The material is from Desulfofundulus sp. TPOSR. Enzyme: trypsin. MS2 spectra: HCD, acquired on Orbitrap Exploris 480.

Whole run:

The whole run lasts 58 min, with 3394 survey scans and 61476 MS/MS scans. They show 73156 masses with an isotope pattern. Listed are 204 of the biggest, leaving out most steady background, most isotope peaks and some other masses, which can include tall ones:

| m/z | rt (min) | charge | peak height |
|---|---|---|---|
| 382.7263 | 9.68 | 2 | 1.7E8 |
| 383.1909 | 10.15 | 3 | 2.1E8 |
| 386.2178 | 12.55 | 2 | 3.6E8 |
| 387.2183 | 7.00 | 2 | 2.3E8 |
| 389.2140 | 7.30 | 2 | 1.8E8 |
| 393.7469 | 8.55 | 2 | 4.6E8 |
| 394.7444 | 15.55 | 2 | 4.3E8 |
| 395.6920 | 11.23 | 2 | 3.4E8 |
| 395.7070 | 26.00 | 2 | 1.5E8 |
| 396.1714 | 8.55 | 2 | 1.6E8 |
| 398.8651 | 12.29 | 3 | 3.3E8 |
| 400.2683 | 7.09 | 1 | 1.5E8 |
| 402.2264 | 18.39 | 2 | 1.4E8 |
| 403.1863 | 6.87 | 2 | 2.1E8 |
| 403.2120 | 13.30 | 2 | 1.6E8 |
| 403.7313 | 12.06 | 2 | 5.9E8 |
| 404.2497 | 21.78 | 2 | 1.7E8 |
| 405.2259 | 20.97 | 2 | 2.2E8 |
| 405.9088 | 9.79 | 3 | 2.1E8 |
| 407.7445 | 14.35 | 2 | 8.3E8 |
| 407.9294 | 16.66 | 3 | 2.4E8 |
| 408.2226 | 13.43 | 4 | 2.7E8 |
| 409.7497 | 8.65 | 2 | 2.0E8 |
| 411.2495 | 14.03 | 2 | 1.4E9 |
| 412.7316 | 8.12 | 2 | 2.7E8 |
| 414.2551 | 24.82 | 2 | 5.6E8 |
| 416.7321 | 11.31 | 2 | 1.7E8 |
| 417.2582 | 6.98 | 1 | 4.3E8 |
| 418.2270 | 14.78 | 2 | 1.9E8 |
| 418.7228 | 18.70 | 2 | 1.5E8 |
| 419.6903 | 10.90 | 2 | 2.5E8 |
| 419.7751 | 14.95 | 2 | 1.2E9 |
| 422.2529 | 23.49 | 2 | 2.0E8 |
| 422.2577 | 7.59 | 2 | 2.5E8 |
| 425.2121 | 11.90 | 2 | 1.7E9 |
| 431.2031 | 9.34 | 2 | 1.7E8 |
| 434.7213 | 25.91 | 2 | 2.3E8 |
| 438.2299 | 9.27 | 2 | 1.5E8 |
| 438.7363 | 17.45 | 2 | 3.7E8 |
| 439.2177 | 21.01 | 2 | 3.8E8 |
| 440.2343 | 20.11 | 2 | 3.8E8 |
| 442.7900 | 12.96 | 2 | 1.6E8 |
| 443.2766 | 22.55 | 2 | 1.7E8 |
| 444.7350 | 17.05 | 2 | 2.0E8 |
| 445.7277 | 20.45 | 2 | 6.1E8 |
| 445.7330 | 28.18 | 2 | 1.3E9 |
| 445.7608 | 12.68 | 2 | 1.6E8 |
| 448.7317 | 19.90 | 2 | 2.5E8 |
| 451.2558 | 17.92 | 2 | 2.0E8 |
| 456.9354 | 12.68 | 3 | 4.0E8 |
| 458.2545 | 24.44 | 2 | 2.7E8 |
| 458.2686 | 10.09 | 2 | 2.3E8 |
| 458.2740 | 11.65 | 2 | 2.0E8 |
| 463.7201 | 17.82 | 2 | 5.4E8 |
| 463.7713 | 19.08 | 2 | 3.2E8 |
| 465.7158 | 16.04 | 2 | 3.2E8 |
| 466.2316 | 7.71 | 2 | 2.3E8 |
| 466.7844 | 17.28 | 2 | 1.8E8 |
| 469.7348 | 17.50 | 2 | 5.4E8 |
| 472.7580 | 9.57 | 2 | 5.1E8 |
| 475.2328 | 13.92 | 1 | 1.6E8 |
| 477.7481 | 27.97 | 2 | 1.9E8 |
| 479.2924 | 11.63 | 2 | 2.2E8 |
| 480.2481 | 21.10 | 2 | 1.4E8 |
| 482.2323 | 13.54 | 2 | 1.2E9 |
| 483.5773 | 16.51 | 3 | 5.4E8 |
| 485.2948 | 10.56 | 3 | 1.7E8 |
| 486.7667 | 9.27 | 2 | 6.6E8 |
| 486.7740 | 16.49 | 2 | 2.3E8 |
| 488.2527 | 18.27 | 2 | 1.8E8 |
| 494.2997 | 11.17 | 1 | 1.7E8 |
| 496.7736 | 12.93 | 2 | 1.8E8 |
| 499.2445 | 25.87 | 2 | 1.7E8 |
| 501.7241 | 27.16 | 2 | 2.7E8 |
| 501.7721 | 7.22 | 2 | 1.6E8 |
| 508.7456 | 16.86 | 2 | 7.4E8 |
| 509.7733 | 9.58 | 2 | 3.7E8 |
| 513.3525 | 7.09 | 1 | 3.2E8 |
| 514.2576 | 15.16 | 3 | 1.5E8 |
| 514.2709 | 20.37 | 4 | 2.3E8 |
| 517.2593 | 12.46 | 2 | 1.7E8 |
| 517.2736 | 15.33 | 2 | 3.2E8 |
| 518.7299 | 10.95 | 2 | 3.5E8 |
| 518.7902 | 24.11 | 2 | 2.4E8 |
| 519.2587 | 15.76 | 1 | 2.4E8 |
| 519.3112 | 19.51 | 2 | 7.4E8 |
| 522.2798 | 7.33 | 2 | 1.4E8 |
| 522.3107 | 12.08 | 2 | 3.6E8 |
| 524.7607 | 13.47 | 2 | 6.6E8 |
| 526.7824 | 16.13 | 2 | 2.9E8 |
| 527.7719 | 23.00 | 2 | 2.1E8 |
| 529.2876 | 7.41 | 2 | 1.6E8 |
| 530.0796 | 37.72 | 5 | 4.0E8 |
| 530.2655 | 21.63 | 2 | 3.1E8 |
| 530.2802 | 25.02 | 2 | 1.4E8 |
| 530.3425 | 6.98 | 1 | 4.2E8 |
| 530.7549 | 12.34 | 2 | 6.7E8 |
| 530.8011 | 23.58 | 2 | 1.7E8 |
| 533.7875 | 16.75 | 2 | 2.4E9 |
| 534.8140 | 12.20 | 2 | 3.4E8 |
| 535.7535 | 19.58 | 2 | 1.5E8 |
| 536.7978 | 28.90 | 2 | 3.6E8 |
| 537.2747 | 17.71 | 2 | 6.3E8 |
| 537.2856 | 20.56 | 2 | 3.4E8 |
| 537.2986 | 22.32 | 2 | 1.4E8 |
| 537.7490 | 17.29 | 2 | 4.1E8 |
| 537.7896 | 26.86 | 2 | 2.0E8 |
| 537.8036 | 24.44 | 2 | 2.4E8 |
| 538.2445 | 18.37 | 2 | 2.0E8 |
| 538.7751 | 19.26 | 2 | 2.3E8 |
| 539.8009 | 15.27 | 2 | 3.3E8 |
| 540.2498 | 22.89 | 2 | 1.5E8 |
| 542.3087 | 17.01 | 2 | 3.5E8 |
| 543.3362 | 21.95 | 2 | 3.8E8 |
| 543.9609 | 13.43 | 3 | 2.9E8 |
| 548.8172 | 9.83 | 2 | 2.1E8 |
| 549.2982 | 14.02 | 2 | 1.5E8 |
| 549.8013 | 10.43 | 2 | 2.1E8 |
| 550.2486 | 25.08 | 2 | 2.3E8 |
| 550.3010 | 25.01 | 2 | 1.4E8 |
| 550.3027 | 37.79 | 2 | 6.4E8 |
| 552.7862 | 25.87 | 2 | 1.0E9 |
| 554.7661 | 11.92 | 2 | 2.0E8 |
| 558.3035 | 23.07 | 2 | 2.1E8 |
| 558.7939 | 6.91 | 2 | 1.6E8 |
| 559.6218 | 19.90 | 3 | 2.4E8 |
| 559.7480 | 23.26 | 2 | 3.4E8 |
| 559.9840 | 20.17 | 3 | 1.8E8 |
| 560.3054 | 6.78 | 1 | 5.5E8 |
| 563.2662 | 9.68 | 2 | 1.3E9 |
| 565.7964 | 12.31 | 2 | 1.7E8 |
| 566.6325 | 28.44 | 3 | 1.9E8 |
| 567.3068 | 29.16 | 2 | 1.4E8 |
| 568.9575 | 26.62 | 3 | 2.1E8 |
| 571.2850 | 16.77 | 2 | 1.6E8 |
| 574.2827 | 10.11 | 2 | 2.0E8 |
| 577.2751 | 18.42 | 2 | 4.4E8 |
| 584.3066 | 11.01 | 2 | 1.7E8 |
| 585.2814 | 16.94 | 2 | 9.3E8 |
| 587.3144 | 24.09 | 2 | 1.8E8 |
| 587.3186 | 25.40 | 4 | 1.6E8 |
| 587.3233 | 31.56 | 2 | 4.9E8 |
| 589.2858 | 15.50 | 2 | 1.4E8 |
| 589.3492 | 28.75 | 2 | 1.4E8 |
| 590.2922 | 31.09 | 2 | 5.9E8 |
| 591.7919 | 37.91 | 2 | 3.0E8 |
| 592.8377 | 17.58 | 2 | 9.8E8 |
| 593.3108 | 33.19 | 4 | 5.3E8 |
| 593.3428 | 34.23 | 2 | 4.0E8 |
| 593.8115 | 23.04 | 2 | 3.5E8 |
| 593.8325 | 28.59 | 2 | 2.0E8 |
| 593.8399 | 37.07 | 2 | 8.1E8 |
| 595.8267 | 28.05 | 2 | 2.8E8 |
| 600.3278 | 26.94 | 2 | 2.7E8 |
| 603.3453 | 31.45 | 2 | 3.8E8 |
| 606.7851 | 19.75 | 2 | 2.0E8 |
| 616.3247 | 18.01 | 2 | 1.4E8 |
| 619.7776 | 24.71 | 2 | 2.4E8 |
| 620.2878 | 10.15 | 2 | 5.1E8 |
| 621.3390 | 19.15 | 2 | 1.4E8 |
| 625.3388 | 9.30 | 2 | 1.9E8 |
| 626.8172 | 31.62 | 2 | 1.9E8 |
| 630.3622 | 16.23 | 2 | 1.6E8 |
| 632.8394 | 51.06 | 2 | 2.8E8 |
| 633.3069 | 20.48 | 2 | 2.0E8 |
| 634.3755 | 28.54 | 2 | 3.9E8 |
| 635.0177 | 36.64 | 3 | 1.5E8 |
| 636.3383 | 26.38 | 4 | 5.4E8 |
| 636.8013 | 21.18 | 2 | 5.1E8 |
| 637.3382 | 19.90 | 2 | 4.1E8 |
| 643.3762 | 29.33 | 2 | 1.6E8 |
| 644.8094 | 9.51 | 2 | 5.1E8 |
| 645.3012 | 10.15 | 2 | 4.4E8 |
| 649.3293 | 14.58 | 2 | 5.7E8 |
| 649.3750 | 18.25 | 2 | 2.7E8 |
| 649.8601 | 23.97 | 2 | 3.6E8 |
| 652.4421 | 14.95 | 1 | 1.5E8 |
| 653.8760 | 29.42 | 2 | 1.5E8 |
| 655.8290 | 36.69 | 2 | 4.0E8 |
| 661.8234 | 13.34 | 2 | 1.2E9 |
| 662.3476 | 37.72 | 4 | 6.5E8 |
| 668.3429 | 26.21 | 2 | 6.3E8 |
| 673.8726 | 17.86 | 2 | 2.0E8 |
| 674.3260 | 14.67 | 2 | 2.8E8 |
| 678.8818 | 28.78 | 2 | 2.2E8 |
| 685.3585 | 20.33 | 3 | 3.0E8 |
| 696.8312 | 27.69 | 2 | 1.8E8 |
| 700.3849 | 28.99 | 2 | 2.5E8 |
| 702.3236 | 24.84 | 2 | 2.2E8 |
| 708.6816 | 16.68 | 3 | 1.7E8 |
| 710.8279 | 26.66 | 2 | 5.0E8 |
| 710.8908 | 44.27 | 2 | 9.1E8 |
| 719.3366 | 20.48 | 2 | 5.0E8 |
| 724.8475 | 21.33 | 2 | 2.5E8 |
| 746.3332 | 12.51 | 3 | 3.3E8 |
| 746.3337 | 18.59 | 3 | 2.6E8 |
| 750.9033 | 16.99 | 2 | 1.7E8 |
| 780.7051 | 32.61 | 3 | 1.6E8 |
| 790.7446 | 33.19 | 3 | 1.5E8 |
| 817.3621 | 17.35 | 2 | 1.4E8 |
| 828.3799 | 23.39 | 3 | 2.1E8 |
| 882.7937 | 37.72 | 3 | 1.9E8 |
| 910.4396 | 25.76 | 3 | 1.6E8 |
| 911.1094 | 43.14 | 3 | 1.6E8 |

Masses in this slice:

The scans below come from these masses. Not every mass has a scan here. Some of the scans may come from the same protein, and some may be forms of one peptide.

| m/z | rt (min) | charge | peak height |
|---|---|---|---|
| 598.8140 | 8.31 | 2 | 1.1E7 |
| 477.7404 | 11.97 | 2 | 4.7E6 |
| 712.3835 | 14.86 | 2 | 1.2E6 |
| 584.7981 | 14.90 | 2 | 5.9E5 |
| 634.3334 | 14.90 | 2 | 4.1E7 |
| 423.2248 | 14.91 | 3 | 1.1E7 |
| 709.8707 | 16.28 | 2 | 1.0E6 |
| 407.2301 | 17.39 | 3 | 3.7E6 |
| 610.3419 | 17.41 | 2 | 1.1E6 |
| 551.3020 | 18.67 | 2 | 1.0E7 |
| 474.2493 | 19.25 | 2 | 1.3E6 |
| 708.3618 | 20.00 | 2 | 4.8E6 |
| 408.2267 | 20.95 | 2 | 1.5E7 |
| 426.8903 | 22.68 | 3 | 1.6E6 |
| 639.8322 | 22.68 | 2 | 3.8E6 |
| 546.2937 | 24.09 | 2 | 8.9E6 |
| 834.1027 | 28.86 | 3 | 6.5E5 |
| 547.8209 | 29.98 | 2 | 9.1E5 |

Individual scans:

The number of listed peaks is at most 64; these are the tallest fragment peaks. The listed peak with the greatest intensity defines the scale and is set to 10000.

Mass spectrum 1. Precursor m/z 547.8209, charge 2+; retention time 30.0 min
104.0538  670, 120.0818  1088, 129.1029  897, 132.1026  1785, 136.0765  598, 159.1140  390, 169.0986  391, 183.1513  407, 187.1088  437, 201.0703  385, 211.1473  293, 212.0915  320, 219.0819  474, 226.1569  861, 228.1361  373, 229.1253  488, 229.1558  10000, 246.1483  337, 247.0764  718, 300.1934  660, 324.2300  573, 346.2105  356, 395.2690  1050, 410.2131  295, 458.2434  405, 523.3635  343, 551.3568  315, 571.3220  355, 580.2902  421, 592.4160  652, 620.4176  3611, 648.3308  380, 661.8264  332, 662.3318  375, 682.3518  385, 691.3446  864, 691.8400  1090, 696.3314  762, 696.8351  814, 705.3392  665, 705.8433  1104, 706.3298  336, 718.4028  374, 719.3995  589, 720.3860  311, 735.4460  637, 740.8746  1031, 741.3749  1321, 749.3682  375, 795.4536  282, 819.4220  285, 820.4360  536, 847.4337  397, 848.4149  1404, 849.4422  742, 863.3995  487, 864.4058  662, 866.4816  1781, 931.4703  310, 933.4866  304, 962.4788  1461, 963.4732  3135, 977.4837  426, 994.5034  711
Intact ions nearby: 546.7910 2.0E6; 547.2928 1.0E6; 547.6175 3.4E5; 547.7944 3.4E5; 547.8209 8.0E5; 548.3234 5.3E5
Top hit: MDPKPILAPI
ID confidence: near certain, 99%
Source protein: Flagellar M-ring protein (SAMN02745219_01587, A0A1M6FXM6, Desulfofundulus thermosubterraneus)
Fragment annotation: 132.1026 = y(1) | 229.1558 = y(2) | 300.1934 = y(3) | 247.0764 = b(2) | 795.4536 = b(7) | 866.4816 = b(8) | 211.1473 = y(2)-H2O | 395.2690 = y(4)-H2O | 219.0819 = a(2) | 324.2300 = int PIL | 620.4176 = int PKPILA | 104.0538 = imm M

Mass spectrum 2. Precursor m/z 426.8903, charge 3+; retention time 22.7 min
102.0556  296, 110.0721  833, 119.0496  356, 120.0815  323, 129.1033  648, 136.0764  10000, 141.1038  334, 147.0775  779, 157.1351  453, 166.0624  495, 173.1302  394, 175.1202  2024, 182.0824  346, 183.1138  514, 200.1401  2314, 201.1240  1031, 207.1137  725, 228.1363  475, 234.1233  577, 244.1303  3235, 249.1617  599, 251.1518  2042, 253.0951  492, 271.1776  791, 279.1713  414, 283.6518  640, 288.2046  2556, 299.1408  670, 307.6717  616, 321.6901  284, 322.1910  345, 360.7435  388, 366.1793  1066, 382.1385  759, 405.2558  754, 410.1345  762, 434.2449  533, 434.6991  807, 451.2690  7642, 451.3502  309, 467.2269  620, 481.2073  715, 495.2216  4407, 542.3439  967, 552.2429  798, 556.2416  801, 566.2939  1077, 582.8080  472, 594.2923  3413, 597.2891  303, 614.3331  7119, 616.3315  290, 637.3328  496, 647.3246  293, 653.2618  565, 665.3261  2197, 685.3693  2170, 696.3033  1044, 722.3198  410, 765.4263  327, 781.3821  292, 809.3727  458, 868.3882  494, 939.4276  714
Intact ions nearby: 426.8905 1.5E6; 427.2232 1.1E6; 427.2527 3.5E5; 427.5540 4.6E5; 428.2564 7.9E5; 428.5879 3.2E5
Top hit: IHDEVAYYIR
ID confidence: likely, 75%
Other candidates: LHDEVAYYIR - long shot, 20%
These differ only by I and L, which have the same mass.
Source protein: Fe-S oxidoreductase (SAMN02745219_00879, A0A1M6DAP5, Desulfofundulus thermosubterraneus)
Fragment annotation, assuming the first: 175.1202 = y(1) | 288.2046 = y(2) | 451.2690 = y(3) | 614.3331 = y(4) | 307.6717 = y(4)++ | 685.3693 = y(5) | 251.1518 = b(2) | 366.1793 = b(3) | 495.2216 = b(4) | 594.2923 = b(5) | 665.3261 = b(6) | 271.1776 = y(2)-NH3 | 434.2449 = y(3)-NH3 | 647.3246 = b(6)-H2O | 467.2269 = a(4) | 566.2939 = a(5) | 637.3328 = a(6) | 253.0951 = int HD | 382.1385 = int HDE | 481.2073 = int HDEV | 102.0556 = imm E | 110.0721 = imm H | 136.0764 = imm Y

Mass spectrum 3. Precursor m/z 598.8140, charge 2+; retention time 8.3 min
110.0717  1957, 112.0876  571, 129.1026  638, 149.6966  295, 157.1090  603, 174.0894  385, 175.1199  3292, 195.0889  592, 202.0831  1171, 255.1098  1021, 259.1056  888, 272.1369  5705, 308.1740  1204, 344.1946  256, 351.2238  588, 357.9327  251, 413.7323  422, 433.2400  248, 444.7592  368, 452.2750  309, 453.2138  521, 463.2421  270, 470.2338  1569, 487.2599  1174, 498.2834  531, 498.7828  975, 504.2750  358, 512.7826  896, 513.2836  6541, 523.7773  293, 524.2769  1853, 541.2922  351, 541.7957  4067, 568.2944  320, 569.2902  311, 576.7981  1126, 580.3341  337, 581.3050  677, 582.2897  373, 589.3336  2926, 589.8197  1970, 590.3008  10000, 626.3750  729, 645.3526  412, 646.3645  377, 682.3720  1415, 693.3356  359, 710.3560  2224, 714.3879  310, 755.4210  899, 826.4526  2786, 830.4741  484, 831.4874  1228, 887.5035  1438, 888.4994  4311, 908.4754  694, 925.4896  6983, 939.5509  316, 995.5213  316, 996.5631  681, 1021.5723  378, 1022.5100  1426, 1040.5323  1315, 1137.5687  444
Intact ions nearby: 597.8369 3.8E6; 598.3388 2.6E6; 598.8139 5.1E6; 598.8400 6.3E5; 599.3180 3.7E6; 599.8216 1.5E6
Top hit: RDPNNIPTNR
ID confidence: near certain, 99%
Source protein: Fe-S oxidoreductase (SAMN02745219_00879, A0A1M6DAP5, Desulfofundulus thermosubterraneus)
Fragment annotation: 175.1199 = y(1) | 487.2599 = y(4) | 714.3879 = y(6) | 925.4896 = y(8) | 463.2421 = y(8)++ | 1040.5323 = y(9) | 272.1369 = b(2) | 710.3560 = b(6) | 908.4754 = b(8) | 1022.5100 = b(9) | 157.1090 = y(1)-H2O | 470.2338 = y(4)-NH3 | 255.1098 = b(2)-NH3 | 693.3356 = b(6)-NH3 | 589.8197 = parent-H2O++ | 590.3008 = parent-NH3++ | 112.0876 = imm R-NH3

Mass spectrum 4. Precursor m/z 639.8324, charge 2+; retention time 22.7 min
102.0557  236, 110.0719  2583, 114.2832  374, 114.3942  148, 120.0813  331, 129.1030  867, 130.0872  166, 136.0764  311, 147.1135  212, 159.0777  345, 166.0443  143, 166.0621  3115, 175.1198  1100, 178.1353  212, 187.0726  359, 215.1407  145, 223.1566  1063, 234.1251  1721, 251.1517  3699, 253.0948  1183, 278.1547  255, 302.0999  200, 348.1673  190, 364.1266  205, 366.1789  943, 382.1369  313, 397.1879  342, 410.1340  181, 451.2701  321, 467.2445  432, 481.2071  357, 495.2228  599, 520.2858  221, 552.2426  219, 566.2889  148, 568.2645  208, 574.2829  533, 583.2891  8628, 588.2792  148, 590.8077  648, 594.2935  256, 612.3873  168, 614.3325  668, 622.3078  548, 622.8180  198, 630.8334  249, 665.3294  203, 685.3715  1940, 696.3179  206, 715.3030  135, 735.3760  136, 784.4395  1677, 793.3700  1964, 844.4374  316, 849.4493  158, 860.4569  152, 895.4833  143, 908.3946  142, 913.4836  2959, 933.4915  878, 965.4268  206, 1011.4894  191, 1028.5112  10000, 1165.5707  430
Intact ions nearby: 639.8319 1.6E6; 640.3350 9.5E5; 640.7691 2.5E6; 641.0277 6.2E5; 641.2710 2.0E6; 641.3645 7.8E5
Top hit: IHDEVAYYIR
ID confidence: likely, 75%
Other candidates: LHDEVAYYIR - long shot, 20%
These differ only by I and L, which have the same mass.
Source protein: Fe-S oxidoreductase (SAMN02745219_00879, A0A1M6DAP5, Desulfofundulus thermosubterraneus)
Fragment annotation, assuming the first: 175.1198 = y(1) | 451.2701 = y(3) | 614.3325 = y(4) | 685.3715 = y(5) | 784.4395 = y(6) | 913.4836 = y(7) | 1028.5112 = y(8) | 1165.5707 = y(9) | 583.2891 = y(9)++ | 251.1517 = b(2) | 366.1789 = b(3) | 495.2228 = b(4) | 594.2935 = b(5) | 665.3294 = b(6) | 1011.4894 = y(8)-NH3 | 574.2829 = y(9)-H2O++ | 348.1673 = b(3)-H2O | 223.1566 = a(2) | 253.0948 = int HD | 364.1266 = int HDE-H2O | 382.1369 = int HDE | 481.2071 = int HDEV | 102.0557 = imm E | 110.0719 = imm H | 136.0764 = imm Y

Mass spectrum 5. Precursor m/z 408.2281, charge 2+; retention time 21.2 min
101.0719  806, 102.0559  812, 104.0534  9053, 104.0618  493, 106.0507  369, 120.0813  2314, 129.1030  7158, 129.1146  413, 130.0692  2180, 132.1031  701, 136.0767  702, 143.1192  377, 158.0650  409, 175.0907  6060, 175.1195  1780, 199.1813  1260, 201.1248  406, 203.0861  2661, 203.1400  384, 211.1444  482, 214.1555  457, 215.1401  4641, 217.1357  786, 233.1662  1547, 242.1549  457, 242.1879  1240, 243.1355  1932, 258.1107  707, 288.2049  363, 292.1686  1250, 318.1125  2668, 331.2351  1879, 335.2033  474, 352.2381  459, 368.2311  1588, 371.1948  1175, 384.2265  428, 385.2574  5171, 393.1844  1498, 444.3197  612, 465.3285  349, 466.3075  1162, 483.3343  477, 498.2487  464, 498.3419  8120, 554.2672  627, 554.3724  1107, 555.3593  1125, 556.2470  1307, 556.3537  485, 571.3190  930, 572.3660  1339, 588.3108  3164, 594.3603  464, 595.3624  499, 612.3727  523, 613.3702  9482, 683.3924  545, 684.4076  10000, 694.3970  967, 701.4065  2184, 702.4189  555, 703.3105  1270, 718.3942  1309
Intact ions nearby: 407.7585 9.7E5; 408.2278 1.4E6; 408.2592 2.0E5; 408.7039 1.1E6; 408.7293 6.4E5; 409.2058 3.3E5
Top hit: MADLPLR
ID confidence: near certain, 99%
Source protein: Fe-S oxidoreductase (SAMN02745219_00879, A0A1M6DAP5, Desulfofundulus thermosubterraneus)
Fragment annotation: 175.1195 = y(1) | 288.2049 = y(2) | 385.2574 = y(3) | 498.3419 = y(4) | 613.3702 = y(5) | 684.4076 = y(6) | 203.0861 = b(2) | 318.1125 = b(3) | 368.2311 = y(3)-NH3 | 595.3624 = y(5)-H2O | 175.0907 = a(2) | 211.1444 = int LP | 104.0534 = imm M | 129.1146 = imm R

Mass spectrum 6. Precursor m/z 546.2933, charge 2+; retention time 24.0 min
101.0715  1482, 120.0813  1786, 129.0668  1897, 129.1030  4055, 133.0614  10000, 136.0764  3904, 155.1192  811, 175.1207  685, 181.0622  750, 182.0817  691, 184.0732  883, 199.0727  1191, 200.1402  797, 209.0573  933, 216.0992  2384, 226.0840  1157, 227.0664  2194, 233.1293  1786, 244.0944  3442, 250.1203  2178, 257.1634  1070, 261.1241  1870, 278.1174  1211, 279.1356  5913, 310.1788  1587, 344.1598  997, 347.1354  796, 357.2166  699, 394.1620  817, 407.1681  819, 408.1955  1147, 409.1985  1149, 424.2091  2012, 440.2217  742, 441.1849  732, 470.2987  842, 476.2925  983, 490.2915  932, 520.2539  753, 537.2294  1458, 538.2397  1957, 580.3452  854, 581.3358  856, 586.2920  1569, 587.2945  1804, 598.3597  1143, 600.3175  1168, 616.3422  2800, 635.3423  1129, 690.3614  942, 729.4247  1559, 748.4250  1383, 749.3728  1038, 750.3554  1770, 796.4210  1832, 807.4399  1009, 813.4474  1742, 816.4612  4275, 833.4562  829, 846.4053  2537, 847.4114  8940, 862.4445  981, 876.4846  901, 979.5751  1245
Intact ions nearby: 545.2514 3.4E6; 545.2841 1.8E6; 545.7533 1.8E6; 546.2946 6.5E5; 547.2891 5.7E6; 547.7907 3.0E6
Top hit: TNQLKLDPY
ID confidence: near certain, 99%
Source protein: Fe-S oxidoreductase (SAMN02745219_00879, A0A1M6DAP5, Desulfofundulus thermosubterraneus)
Fragment annotation: 182.0817 = y(1) | 279.1356 = y(2) | 394.1620 = y(3) | 635.3423 = y(5) | 748.4250 = y(6) | 876.4846 = y(7) | 216.0992 = b(2) | 344.1598 = b(3) | 813.4474 = b(7) | 261.1241 = y(2)-H2O | 199.0727 = b(2)-NH3 | 796.4210 = b(7)-NH3 | 357.2166 = int KLD | 470.2987 = int LKLD | 101.0715 = imm Q | 136.0764 = imm Y

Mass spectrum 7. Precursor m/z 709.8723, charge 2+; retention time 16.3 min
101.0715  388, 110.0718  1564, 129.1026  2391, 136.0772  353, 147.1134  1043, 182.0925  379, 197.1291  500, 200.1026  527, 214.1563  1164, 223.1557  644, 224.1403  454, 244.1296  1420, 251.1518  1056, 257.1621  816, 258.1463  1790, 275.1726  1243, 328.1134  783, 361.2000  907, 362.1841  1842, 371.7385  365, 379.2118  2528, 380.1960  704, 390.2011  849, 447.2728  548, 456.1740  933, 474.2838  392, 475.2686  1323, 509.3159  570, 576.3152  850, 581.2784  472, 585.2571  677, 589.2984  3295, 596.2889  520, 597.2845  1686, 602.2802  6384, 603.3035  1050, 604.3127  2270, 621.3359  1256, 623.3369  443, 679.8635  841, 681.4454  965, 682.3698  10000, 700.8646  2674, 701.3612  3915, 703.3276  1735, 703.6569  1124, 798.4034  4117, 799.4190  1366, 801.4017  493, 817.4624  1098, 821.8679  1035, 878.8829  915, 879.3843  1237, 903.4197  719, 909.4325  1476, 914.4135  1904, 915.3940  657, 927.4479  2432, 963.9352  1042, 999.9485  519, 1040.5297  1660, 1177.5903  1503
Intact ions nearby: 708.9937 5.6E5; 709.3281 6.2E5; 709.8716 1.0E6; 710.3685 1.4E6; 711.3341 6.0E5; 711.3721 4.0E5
Top hit: QIHIEPVPDDQK
ID confidence: near certain, 99%
Source protein: Fe-S oxidoreductase (SAMN02745219_00879, A0A1M6DAP5, Desulfofundulus thermosubterraneus)
Fragment annotation: 147.1134 = y(1) | 275.1726 = y(2) | 390.2011 = y(3) | 602.2802 = y(5) | 798.4034 = y(7) | 927.4479 = y(8) | 1040.5297 = y(9) | 1177.5903 = y(10) | 589.2984 = y(10)++ | 379.2118 = b(3) | 621.3359 = b(5) | 817.4624 = b(7) | 129.1026 = y(1)-H2O | 257.1621 = y(2)-H2O | 258.1463 = y(2)-NH3 | 585.2571 = y(5)-NH3 | 909.4325 = y(8)-H2O | 224.1403 = b(2)-H2O | 361.2000 = b(3)-H2O | 362.1841 = b(3)-NH3 | 474.2838 = b(4)-H2O | 475.2686 = b(4)-NH3 | 604.3127 = b(5)-NH3 | 101.0715 = a(1) | 214.1563 = a(2) | 700.8646 = parent-H2O++ | 701.3612 = parent-NH3++ | 197.1291 = int PV | 223.1557 = int IH-CO | 251.1518 = int IH | 328.1134 = int PDD | 380.1960 = int HIE | 456.1740 = int PDDQ | 110.0718 = imm H

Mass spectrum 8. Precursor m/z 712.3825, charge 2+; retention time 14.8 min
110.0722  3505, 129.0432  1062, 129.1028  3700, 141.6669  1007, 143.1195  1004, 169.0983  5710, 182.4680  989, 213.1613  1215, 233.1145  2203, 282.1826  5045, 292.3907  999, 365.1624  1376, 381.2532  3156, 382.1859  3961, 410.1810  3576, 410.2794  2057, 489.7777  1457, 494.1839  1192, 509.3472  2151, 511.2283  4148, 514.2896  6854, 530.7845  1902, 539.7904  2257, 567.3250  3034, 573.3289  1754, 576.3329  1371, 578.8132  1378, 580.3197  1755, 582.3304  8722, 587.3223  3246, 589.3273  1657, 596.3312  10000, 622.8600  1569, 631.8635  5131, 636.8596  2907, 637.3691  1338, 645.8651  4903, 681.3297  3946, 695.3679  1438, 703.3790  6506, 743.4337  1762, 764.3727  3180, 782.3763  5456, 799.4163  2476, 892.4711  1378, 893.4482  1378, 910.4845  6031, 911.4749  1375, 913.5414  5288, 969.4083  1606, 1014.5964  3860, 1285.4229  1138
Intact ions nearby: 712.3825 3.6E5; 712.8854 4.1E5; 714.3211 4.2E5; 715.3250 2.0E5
Top hit: TGNHTGLTKPAIVD
ID confidence: near certain, 99%
Source protein: Fe-S oxidoreductase (SAMN02745219_00879, A0A1M6DAP5, Desulfofundulus thermosubterraneus)
Fragment annotation: 233.1145 = y(2) | 514.2896 = y(5) | 743.4337 = y(7) | 913.5414 = y(9) | 1014.5964 = y(10) | 576.3329 = y(11)++ | 410.1810 = b(4) | 511.2283 = b(5) | 681.3297 = b(7) | 782.3763 = b(8) | 910.4845 = b(9) | 539.7904 = b(11)++ | 596.3312 = b(12)++ | 645.8651 = b(13)++ | 567.3250 = y(11)-H2O++ | 764.3727 = b(8)-H2O | 892.4711 = b(9)-H2O | 893.4482 = b(9)-NH3 | 530.7845 = b(11)-H2O++ | 587.3223 = b(12)-H2O++ | 636.8596 = b(13)-H2O++ | 382.1859 = a(4) | 703.3790 = parent-H2O++ | 169.0983 = int PA | 213.1613 = int IV | 282.1826 = int PAI | 381.2532 = int PAIV | 410.2794 = int KPAI | 110.0722 = imm H

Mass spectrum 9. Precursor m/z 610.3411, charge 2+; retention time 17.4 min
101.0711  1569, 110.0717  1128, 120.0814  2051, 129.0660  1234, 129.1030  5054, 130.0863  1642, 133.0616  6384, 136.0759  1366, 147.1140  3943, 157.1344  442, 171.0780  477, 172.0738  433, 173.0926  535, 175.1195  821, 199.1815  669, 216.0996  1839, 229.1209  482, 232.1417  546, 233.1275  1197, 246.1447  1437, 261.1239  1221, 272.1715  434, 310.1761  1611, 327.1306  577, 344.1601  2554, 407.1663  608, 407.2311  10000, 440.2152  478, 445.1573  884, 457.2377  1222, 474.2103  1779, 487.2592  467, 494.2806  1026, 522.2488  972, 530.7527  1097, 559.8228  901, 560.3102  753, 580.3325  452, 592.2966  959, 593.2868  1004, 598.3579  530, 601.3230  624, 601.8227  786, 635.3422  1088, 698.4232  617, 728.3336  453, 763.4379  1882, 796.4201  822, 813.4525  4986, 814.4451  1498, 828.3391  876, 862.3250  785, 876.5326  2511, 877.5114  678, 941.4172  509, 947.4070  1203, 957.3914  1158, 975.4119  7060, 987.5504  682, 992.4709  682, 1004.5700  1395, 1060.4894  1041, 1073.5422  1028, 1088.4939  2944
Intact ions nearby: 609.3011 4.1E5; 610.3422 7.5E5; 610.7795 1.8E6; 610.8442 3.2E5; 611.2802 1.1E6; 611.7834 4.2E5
Relative to scan 6, this peptide measures about 128.10 Da heavier. Recurring here: scan 6's b(2), b(3) and b(7). Moved by the same mass: scan 6's y(1) to 310.1761 (y(2) here), y(2) to 407.2311 (y(3) here), y(3) to 522.2488 (y(4) here), y(5) to 763.4379 (y(6) here), y(6) to 876.5326 (y(7) here).
Top hit: TNQLKLDPYK
ID confidence: near certain, 99%
Source protein: Fe-S oxidoreductase (SAMN02745219_00879, A0A1M6DAP5, Desulfofundulus thermosubterraneus)
Fragment annotation: 147.1140 = y(1) | 310.1761 = y(2) | 407.2311 = y(3) | 522.2488 = y(4) | 635.3422 = y(5) | 763.4379 = y(6) | 876.5326 = y(7) | 1004.5700 = y(8) | 559.8228 = y(9)++ | 216.0996 = b(2) | 344.1601 = b(3) | 457.2377 = b(4) | 698.4232 = b(6) | 813.4525 = b(7) | 1073.5422 = b(9) | 129.1030 = y(1)-H2O | 130.0863 = y(1)-NH3 | 987.5504 = y(8)-NH3 | 494.2806 = y(8)-NH3++ | 327.1306 = b(3)-NH3 | 440.2152 = b(4)-NH3 | 796.4201 = b(7)-NH3 | 601.3230 = parent-H2O++ | 601.8227 = parent-NH3++ | 229.1209 = int LD | 233.1275 = int PY-CO | 261.1239 = int PY | 101.0711 = imm Q | 136.0759 = imm Y

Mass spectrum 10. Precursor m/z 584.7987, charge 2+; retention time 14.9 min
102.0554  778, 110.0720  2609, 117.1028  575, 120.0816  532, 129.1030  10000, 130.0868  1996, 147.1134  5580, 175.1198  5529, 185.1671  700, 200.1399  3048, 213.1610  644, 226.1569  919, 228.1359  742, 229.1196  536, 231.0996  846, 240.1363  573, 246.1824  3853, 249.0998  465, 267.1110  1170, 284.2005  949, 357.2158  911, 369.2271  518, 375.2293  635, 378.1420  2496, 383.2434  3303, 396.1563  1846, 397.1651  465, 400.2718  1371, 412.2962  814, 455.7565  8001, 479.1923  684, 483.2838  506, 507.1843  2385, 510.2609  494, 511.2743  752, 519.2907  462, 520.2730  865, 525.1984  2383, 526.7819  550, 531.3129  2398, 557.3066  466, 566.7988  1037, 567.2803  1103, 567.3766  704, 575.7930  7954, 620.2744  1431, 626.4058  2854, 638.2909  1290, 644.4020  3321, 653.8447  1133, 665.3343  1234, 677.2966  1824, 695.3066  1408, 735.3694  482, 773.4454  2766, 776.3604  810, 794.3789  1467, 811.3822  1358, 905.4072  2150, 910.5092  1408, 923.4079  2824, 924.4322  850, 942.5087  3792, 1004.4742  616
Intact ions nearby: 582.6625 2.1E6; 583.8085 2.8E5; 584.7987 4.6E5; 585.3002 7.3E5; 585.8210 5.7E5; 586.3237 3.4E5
Top hit: EEHELGVEVK
ID confidence: near certain, 99%
Source protein: Fe-S oxidoreductase (SAMN02745219_00879, A0A1M6DAP5, Desulfofundulus thermosubterraneus)
Fragment annotation: 147.1134 = y(1) | 246.1824 = y(2) | 375.2293 = y(3) | 531.3129 = y(5) | 644.4020 = y(6) | 773.4454 = y(7) | 910.5092 = y(8) | 455.7565 = y(8)++ | 520.2730 = y(9)++ | 396.1563 = b(3) | 525.1984 = b(4) | 638.2909 = b(5) | 695.3066 = b(6) | 794.3789 = b(7) | 923.4079 = b(8) | 129.1030 = y(1)-H2O | 130.0868 = y(1)-NH3 | 357.2158 = y(3)-H2O | 511.2743 = y(9)-H2O++ | 378.1420 = b(3)-H2O | 507.1843 = b(4)-H2O | 620.2744 = b(5)-H2O | 677.2966 = b(6)-H2O | 776.3604 = b(7)-H2O | 905.4072 = b(8)-H2O | 1004.4742 = b(9)-H2O | 102.0554 = a(1) | 231.0996 = a(2) | 575.7930 = parent-H2O++ | 229.1196 = int VE | 249.0998 = int EH-H2O | 267.1110 = int EH | 110.0720 = imm H

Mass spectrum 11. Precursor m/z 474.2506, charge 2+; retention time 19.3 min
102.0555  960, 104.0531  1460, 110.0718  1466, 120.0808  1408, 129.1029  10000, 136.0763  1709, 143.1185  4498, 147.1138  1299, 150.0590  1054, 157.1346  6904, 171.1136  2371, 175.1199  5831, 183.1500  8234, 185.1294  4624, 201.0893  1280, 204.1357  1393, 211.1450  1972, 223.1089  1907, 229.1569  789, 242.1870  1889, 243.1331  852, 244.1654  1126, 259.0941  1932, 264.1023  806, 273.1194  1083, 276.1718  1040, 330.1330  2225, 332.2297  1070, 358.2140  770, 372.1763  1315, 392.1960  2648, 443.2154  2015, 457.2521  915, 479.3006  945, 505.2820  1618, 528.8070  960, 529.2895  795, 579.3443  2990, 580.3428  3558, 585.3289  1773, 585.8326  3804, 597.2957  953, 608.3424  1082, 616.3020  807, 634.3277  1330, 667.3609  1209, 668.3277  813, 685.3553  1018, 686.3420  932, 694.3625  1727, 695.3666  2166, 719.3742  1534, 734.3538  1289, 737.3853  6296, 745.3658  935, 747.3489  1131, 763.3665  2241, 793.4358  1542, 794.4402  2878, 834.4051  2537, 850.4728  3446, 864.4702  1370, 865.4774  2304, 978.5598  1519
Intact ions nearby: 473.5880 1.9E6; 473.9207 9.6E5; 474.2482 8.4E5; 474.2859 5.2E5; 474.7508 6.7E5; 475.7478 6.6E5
Top hit: IAEELKNM
ID confidence: near certain, 99%
Source protein: Flagellar M-ring protein (SAMN02745219_01587, A0A1M6FXM6, Desulfofundulus thermosubterraneus)
Fragment annotation: 150.0590 = y(1) | 264.1023 = y(2) | 392.1960 = y(3) | 505.2820 = y(4) | 634.3277 = y(5) | 763.3665 = y(6) | 834.4051 = y(7) | 185.1294 = b(2) | 443.2154 = b(4) | 157.1346 = a(2) | 330.1330 = int AEE | 372.1763 = int EEL | 102.0555 = imm E | 104.0531 = imm M

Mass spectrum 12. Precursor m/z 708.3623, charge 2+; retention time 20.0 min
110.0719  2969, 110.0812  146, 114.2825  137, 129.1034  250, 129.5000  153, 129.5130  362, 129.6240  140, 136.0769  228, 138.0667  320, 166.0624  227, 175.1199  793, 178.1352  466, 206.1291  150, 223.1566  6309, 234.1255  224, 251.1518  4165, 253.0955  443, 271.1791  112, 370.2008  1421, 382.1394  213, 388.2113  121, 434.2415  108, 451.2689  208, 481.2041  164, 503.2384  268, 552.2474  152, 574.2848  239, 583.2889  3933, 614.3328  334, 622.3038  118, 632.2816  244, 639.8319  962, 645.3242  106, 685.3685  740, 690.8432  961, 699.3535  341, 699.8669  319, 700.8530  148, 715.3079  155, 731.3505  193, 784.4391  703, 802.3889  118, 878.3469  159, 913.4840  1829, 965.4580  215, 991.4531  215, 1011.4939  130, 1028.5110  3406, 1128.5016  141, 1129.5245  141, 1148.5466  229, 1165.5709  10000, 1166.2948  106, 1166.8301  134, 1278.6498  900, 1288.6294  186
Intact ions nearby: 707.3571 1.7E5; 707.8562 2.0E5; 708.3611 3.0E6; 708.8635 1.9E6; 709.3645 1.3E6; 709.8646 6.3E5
Top hit: HIHDEVAYYIR
ID confidence: likely, 75%
Other candidates: HLHDEVAYYIR - long shot, 20%
These differ only by I and L, which have the same mass.
Source protein: Fe-S oxidoreductase (SAMN02745219_00879, A0A1M6DAP5, Desulfofundulus thermosubterraneus)
Fragment annotation, assuming the first: 175.1199 = y(1) | 451.2689 = y(3) | 614.3328 = y(4) | 685.3685 = y(5) | 784.4391 = y(6) | 913.4840 = y(7) | 1028.5110 = y(8) | 1165.5709 = y(9) | 583.2889 = y(9)++ | 1278.6498 = y(10) | 639.8319 = y(10)++ | 251.1518 = b(2) | 388.2113 = b(3) | 503.2384 = b(4) | 632.2816 = b(5) | 731.3505 = b(6) | 802.3889 = b(7) | 965.4580 = b(8) | 271.1791 = y(2)-NH3 | 434.2415 = y(3)-NH3 | 1148.5466 = y(9)-NH3 | 574.2848 = y(9)-H2O++ | 370.2008 = b(3)-H2O | 223.1566 = a(2) | 699.3535 = parent-H2O++ | 253.0955 = int HD | 382.1394 = int HDE | 481.2041 = int HDEV | 110.0719 = imm H | 136.0769 = imm Y

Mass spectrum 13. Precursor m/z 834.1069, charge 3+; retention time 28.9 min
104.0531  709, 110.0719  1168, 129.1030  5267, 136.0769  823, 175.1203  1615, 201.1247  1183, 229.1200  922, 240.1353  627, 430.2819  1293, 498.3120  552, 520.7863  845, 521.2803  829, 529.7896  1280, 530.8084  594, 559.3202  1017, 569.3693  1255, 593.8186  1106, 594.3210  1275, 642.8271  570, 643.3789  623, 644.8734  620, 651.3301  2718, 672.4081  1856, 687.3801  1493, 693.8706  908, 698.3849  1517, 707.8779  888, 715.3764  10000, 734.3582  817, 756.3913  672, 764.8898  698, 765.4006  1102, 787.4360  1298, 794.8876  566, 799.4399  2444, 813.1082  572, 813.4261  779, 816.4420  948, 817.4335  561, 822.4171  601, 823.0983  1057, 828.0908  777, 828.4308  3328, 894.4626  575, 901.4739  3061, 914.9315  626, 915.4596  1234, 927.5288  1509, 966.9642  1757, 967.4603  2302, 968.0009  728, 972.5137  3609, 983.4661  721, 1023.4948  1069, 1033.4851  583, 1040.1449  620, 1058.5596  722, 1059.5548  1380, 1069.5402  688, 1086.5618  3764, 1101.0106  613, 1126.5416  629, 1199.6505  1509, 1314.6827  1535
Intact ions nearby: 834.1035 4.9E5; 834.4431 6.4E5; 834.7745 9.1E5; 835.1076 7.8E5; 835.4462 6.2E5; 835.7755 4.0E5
Top hit: VREIAETKMQDLNANDIEAAIR
ID confidence: near certain, 99%
Source protein: Large ribosomal subunit protein uL11 (rplK, A0A1M6LZB5, Desulfofundulus thermosubterraneus)
Fragment annotation: 175.1203 = y(1) | 430.2819 = y(4) | 559.3202 = y(5) | 672.4081 = y(6) | 787.4360 = y(7) | 901.4739 = y(8) | 972.5137 = y(9) | 1086.5618 = y(10) | 1199.6505 = y(11) | 1314.6827 = y(12) | 498.3120 = b(4) | 698.3849 = b(6) | 799.4399 = b(7) | 927.5288 = b(8) | 1058.5596 = b(9) | 529.7896 = b(9)++ | 593.8186 = b(10)++ | 651.3301 = b(11)++ | 707.8779 = b(12)++ | 764.8898 = b(13)++ | 914.9315 = b(16)++ | 1069.5402 = y(10)-NH3 | 520.7863 = b(9)-H2O++ | 521.2803 = b(9)-NH3++ | 642.8271 = b(11)-NH3++ | 756.3913 = b(13)-NH3++ | 828.0908 = parent-H2O+++ | 828.4308 = parent-NH3+++ | 201.1247 = int DL-CO | 229.1200 = int DL | 104.0531 = imm M | 594.3210 = b(10)++ isotope

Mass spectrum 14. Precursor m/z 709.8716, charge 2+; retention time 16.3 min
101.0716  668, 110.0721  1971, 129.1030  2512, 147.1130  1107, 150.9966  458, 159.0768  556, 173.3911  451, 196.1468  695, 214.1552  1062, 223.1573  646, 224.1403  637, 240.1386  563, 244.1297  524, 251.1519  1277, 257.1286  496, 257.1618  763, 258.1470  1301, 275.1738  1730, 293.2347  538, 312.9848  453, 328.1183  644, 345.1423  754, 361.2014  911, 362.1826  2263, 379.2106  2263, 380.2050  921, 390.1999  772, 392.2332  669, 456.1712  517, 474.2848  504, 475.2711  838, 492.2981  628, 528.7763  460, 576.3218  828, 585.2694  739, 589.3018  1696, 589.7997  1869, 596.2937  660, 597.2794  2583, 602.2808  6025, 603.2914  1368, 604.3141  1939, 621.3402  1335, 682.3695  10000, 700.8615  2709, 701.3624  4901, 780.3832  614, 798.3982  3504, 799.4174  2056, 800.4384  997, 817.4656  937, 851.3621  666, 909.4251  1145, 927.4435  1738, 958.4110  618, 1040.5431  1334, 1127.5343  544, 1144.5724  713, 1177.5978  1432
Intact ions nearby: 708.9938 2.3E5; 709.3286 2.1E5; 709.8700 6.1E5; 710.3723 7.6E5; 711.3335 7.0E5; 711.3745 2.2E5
Same precursor as scan 7 and at about the same time. Shared peaks include scan 7's y(2), y(3), y(5), y(7), y(8), y(9), y(10) and y(10)++.
Top hit: QIHIEPVPDDQK
ID confidence: near certain, 99%
Source protein: Fe-S oxidoreductase (SAMN02745219_00879, A0A1M6DAP5, Desulfofundulus thermosubterraneus)
Fragment annotation: 147.1130 = y(1) | 275.1738 = y(2) | 390.1999 = y(3) | 602.2808 = y(5) | 798.3982 = y(7) | 927.4435 = y(8) | 1040.5431 = y(9) | 1177.5978 = y(10) | 589.3018 = y(10)++ | 379.2106 = b(3) | 492.2981 = b(4) | 621.3402 = b(5) | 817.4656 = b(7) | 1144.5724 = b(10) | 129.1030 = y(1)-H2O | 257.1618 = y(2)-H2O | 258.1470 = y(2)-NH3 | 780.3832 = y(7)-H2O | 909.4251 = y(8)-H2O | 224.1403 = b(2)-H2O | 361.2014 = b(3)-H2O | 362.1826 = b(3)-NH3 | 474.2848 = b(4)-H2O | 475.2711 = b(4)-NH3 | 604.3141 = b(5)-NH3 | 800.4384 = b(7)-NH3 | 1127.5343 = b(10)-NH3 | 101.0716 = a(1) | 214.1552 = a(2) | 700.8615 = parent-H2O++ | 701.3624 = parent-NH3++ | 223.1573 = int IH-CO | 251.1519 = int IH | 328.1183 = int PDD | 110.0721 = imm H | 589.7997 = y(10)++ isotope

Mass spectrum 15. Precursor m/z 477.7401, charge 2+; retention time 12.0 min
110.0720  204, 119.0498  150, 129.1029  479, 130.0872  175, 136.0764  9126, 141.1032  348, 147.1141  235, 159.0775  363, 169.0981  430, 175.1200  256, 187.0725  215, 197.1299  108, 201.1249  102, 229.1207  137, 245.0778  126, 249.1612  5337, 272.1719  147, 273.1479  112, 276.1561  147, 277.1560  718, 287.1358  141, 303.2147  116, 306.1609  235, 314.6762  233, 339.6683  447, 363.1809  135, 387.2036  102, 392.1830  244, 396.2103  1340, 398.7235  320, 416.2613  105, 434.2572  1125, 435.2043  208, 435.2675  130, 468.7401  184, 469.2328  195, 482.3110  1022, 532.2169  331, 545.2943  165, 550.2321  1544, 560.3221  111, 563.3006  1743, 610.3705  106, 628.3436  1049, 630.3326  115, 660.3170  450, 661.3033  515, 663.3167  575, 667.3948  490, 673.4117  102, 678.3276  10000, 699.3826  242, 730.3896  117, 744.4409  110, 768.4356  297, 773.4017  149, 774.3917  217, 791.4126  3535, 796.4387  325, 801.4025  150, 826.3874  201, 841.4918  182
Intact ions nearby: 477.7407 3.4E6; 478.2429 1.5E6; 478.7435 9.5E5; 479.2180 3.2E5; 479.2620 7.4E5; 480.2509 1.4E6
Top hit: YLDEMRK
ID confidence: near certain, 99%
Source protein: Fe-S oxidoreductase (SAMN02745219_00879, A0A1M6DAP5, Desulfofundulus thermosubterraneus)
Fragment annotation: 147.1141 = y(1) | 303.2147 = y(2) | 434.2572 = y(3) | 563.3006 = y(4) | 678.3276 = y(5) | 339.6683 = y(5)++ | 791.4126 = y(6) | 396.2103 = y(6)++ | 277.1560 = b(2) | 392.1830 = b(3) | 129.1029 = y(1)-H2O | 130.0872 = y(1)-NH3 | 545.2943 = y(4)-H2O | 273.1479 = y(4)-H2O++ | 660.3170 = y(5)-H2O | 661.3033 = y(5)-NH3 | 773.4017 = y(6)-H2O | 774.3917 = y(6)-NH3 | 387.2036 = y(6)-H2O++ | 249.1612 = a(2) | 468.7401 = parent-H2O++ | 469.2328 = parent-NH3++ | 201.1249 = int LD-CO | 229.1207 = int LD | 245.0778 = int DE | 136.0764 = imm Y

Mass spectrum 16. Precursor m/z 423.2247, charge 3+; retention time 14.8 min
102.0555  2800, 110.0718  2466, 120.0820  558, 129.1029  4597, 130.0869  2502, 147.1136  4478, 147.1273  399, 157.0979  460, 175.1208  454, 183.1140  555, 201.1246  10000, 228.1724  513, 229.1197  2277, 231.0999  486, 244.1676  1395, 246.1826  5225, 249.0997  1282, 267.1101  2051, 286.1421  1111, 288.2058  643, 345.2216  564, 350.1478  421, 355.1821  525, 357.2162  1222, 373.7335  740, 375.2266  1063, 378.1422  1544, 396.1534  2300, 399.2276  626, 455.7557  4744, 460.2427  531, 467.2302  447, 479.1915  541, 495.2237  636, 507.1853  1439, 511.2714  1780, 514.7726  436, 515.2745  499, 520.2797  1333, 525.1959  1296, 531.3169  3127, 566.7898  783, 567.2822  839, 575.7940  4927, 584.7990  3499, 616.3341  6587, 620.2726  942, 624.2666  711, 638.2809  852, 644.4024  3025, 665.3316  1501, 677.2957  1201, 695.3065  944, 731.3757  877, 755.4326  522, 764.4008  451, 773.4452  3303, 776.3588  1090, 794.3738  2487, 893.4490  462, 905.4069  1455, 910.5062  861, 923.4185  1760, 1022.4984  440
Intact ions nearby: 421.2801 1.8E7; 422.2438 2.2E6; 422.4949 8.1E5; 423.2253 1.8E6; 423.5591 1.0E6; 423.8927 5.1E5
Against scan 10, this peptide measures about 99.07 Da heavier. The two peak together, so the shorter may have broken off the longer in the ion source. Recurring here: that scan's y(2), y(3), y(5), y(6), y(7), y(8), y(8)++ and y(9)++. Moved by the same mass: that scan's b(3) to 495.2237 (b(4) here), b(4) to 624.2666 (b(5) here), b(6) to 794.3738 (b(7) here), b(7) to 893.4490 (b(8) here).
Top hit: VEEHELGVEVK
ID confidence: near certain, 99%
Source protein: Fe-S oxidoreductase (SAMN02745219_00879, A0A1M6DAP5, Desulfofundulus thermosubterraneus)
Fragment annotation: 147.1136 = y(1) | 246.1826 = y(2) | 375.2266 = y(3) | 531.3169 = y(5) | 644.4024 = y(6) | 773.4452 = y(7) | 910.5062 = y(8) | 455.7557 = y(8)++ | 520.2797 = y(9)++ | 584.7990 = y(10)++ | 229.1197 = b(2) | 495.2237 = b(4) | 624.2666 = b(5) | 794.3738 = b(7) | 893.4490 = b(8) | 129.1029 = y(1)-H2O | 130.0869 = y(1)-NH3 | 228.1724 = y(2)-H2O | 357.2162 = y(3)-H2O | 755.4326 = y(7)-H2O | 511.2714 = y(9)-H2O++ | 575.7940 = y(10)-H2O++ | 776.3588 = b(7)-H2O | 201.1246 = a(2) | 467.2302 = a(4) | 157.0979 = int GV | 249.0997 = int EH-H2O | 267.1101 = int EH | 286.1421 = int GVE | 378.1422 = int EEH-H2O | 396.1534 = int EEH | 399.2276 = int ELGV | 525.1959 = int EEHE | 102.0555 = imm E | 110.0718 = imm H

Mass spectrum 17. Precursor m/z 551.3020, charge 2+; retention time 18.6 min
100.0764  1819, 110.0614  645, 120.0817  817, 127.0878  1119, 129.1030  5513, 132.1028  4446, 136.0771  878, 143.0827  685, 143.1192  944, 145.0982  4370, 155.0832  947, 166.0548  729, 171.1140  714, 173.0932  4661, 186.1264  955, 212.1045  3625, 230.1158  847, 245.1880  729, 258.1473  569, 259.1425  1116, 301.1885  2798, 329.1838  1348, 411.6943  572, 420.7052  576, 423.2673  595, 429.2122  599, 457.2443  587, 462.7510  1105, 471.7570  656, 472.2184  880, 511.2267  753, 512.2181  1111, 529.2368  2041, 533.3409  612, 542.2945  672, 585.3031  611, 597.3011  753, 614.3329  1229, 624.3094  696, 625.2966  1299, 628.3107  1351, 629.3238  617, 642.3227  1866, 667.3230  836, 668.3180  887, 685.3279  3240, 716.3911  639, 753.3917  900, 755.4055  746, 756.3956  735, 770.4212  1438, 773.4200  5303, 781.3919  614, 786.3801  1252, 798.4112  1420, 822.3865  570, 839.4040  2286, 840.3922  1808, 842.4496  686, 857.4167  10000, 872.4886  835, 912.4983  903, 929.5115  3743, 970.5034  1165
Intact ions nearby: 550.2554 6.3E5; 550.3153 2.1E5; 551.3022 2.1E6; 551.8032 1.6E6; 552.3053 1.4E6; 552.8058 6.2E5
Top hit: ATGVGKDGNGIL
ID confidence: near certain, 99%
Source protein: Fe-S oxidoreductase (SAMN02745219_00879, A0A1M6DAP5, Desulfofundulus thermosubterraneus)
Fragment annotation: 132.1028 = y(1) | 245.1880 = y(2) | 773.4200 = y(8) | 872.4886 = y(9) | 929.5115 = y(10) | 173.0932 = b(2) | 230.1158 = b(3) | 329.1838 = b(4) | 629.3238 = b(7) | 857.4167 = b(10) | 429.2122 = b(10)++ | 970.5034 = b(11) | 755.4055 = y(8)-H2O | 756.3956 = y(8)-NH3 | 155.0832 = b(2)-H2O | 212.1045 = b(3)-H2O | 839.4040 = b(10)-H2O | 840.3922 = b(10)-NH3 | 145.0982 = a(2) | 301.1885 = a(4) | 542.2945 = parent-H2O++ | 143.1192 = int GI-CO | 171.1140 = int GI | 186.1264 = int GK | 258.1473 = int TGV

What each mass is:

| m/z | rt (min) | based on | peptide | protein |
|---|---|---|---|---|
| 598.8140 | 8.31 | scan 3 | RDPNNIPTNR | Fe-S oxidoreductase (A0A1M6DAP5) |
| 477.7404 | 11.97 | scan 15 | YLDEMRK | Fe-S oxidoreductase (A0A1M6DAP5) |
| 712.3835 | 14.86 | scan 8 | TGNHTGLTKPAIVD | Fe-S oxidoreductase (A0A1M6DAP5) |
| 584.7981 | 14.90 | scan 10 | EEHELGVEVK | Fe-S oxidoreductase (A0A1M6DAP5) |
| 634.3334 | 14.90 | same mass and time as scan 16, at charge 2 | VEEHELGVEVK | Fe-S oxidoreductase (A0A1M6DAP5) |
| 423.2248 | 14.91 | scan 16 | VEEHELGVEVK | Fe-S oxidoreductase (A0A1M6DAP5) |
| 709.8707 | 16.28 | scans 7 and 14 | QIHIEPVPDDQK | Fe-S oxidoreductase (A0A1M6DAP5) |
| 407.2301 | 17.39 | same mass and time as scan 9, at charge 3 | TNQLKLDPYK | Fe-S oxidoreductase (A0A1M6DAP5) |
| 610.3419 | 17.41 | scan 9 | TNQLKLDPYK | Fe-S oxidoreductase (A0A1M6DAP5) |
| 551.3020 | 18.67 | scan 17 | ATGVGKDGNGIL | Fe-S oxidoreductase (A0A1M6DAP5) |
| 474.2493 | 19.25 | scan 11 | IAEELKNM | Flagellar M-ring protein (A0A1M6FXM6) |
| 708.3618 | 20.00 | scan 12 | HIHDEVAYYIR (I or L uncertain) | Fe-S oxidoreductase (A0A1M6DAP5) |
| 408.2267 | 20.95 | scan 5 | MADLPLR | Fe-S oxidoreductase (A0A1M6DAP5) |
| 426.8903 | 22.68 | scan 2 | IHDEVAYYIR (I or L uncertain) | Fe-S oxidoreductase (A0A1M6DAP5) |
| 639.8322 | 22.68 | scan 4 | IHDEVAYYIR (I or L uncertain) | Fe-S oxidoreductase (A0A1M6DAP5) |
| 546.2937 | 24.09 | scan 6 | TNQLKLDPY | Fe-S oxidoreductase (A0A1M6DAP5) |
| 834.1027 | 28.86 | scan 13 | VREIAETKMQDLNANDIEAAIR | rplK |
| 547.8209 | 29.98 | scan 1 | MDPKPILAPI | Flagellar M-ring protein (A0A1M6FXM6) |

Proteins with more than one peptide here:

- Scans 1 and 11: 2 peptides of Flagellar M-ring protein (SAMN02745219_01587, A0A1M6FXM6, Desulfofundulus thermosubterraneus). These scans cover residues 1-10 and 63-70 of its 511 residues.
- Scans 2, 3, 4, 5, 6, 7, 8, 9, 10, 12, 14, 15, 16 and 17: 12 peptides of Fe-S oxidoreductase (SAMN02745219_00879, A0A1M6DAP5, Desulfofundulus thermosubterraneus). These scans cover residues 20-31, 38-44, 73-82, 172-185, 303-309, 314-334, 411-422 and 437-447 of its 460 residues.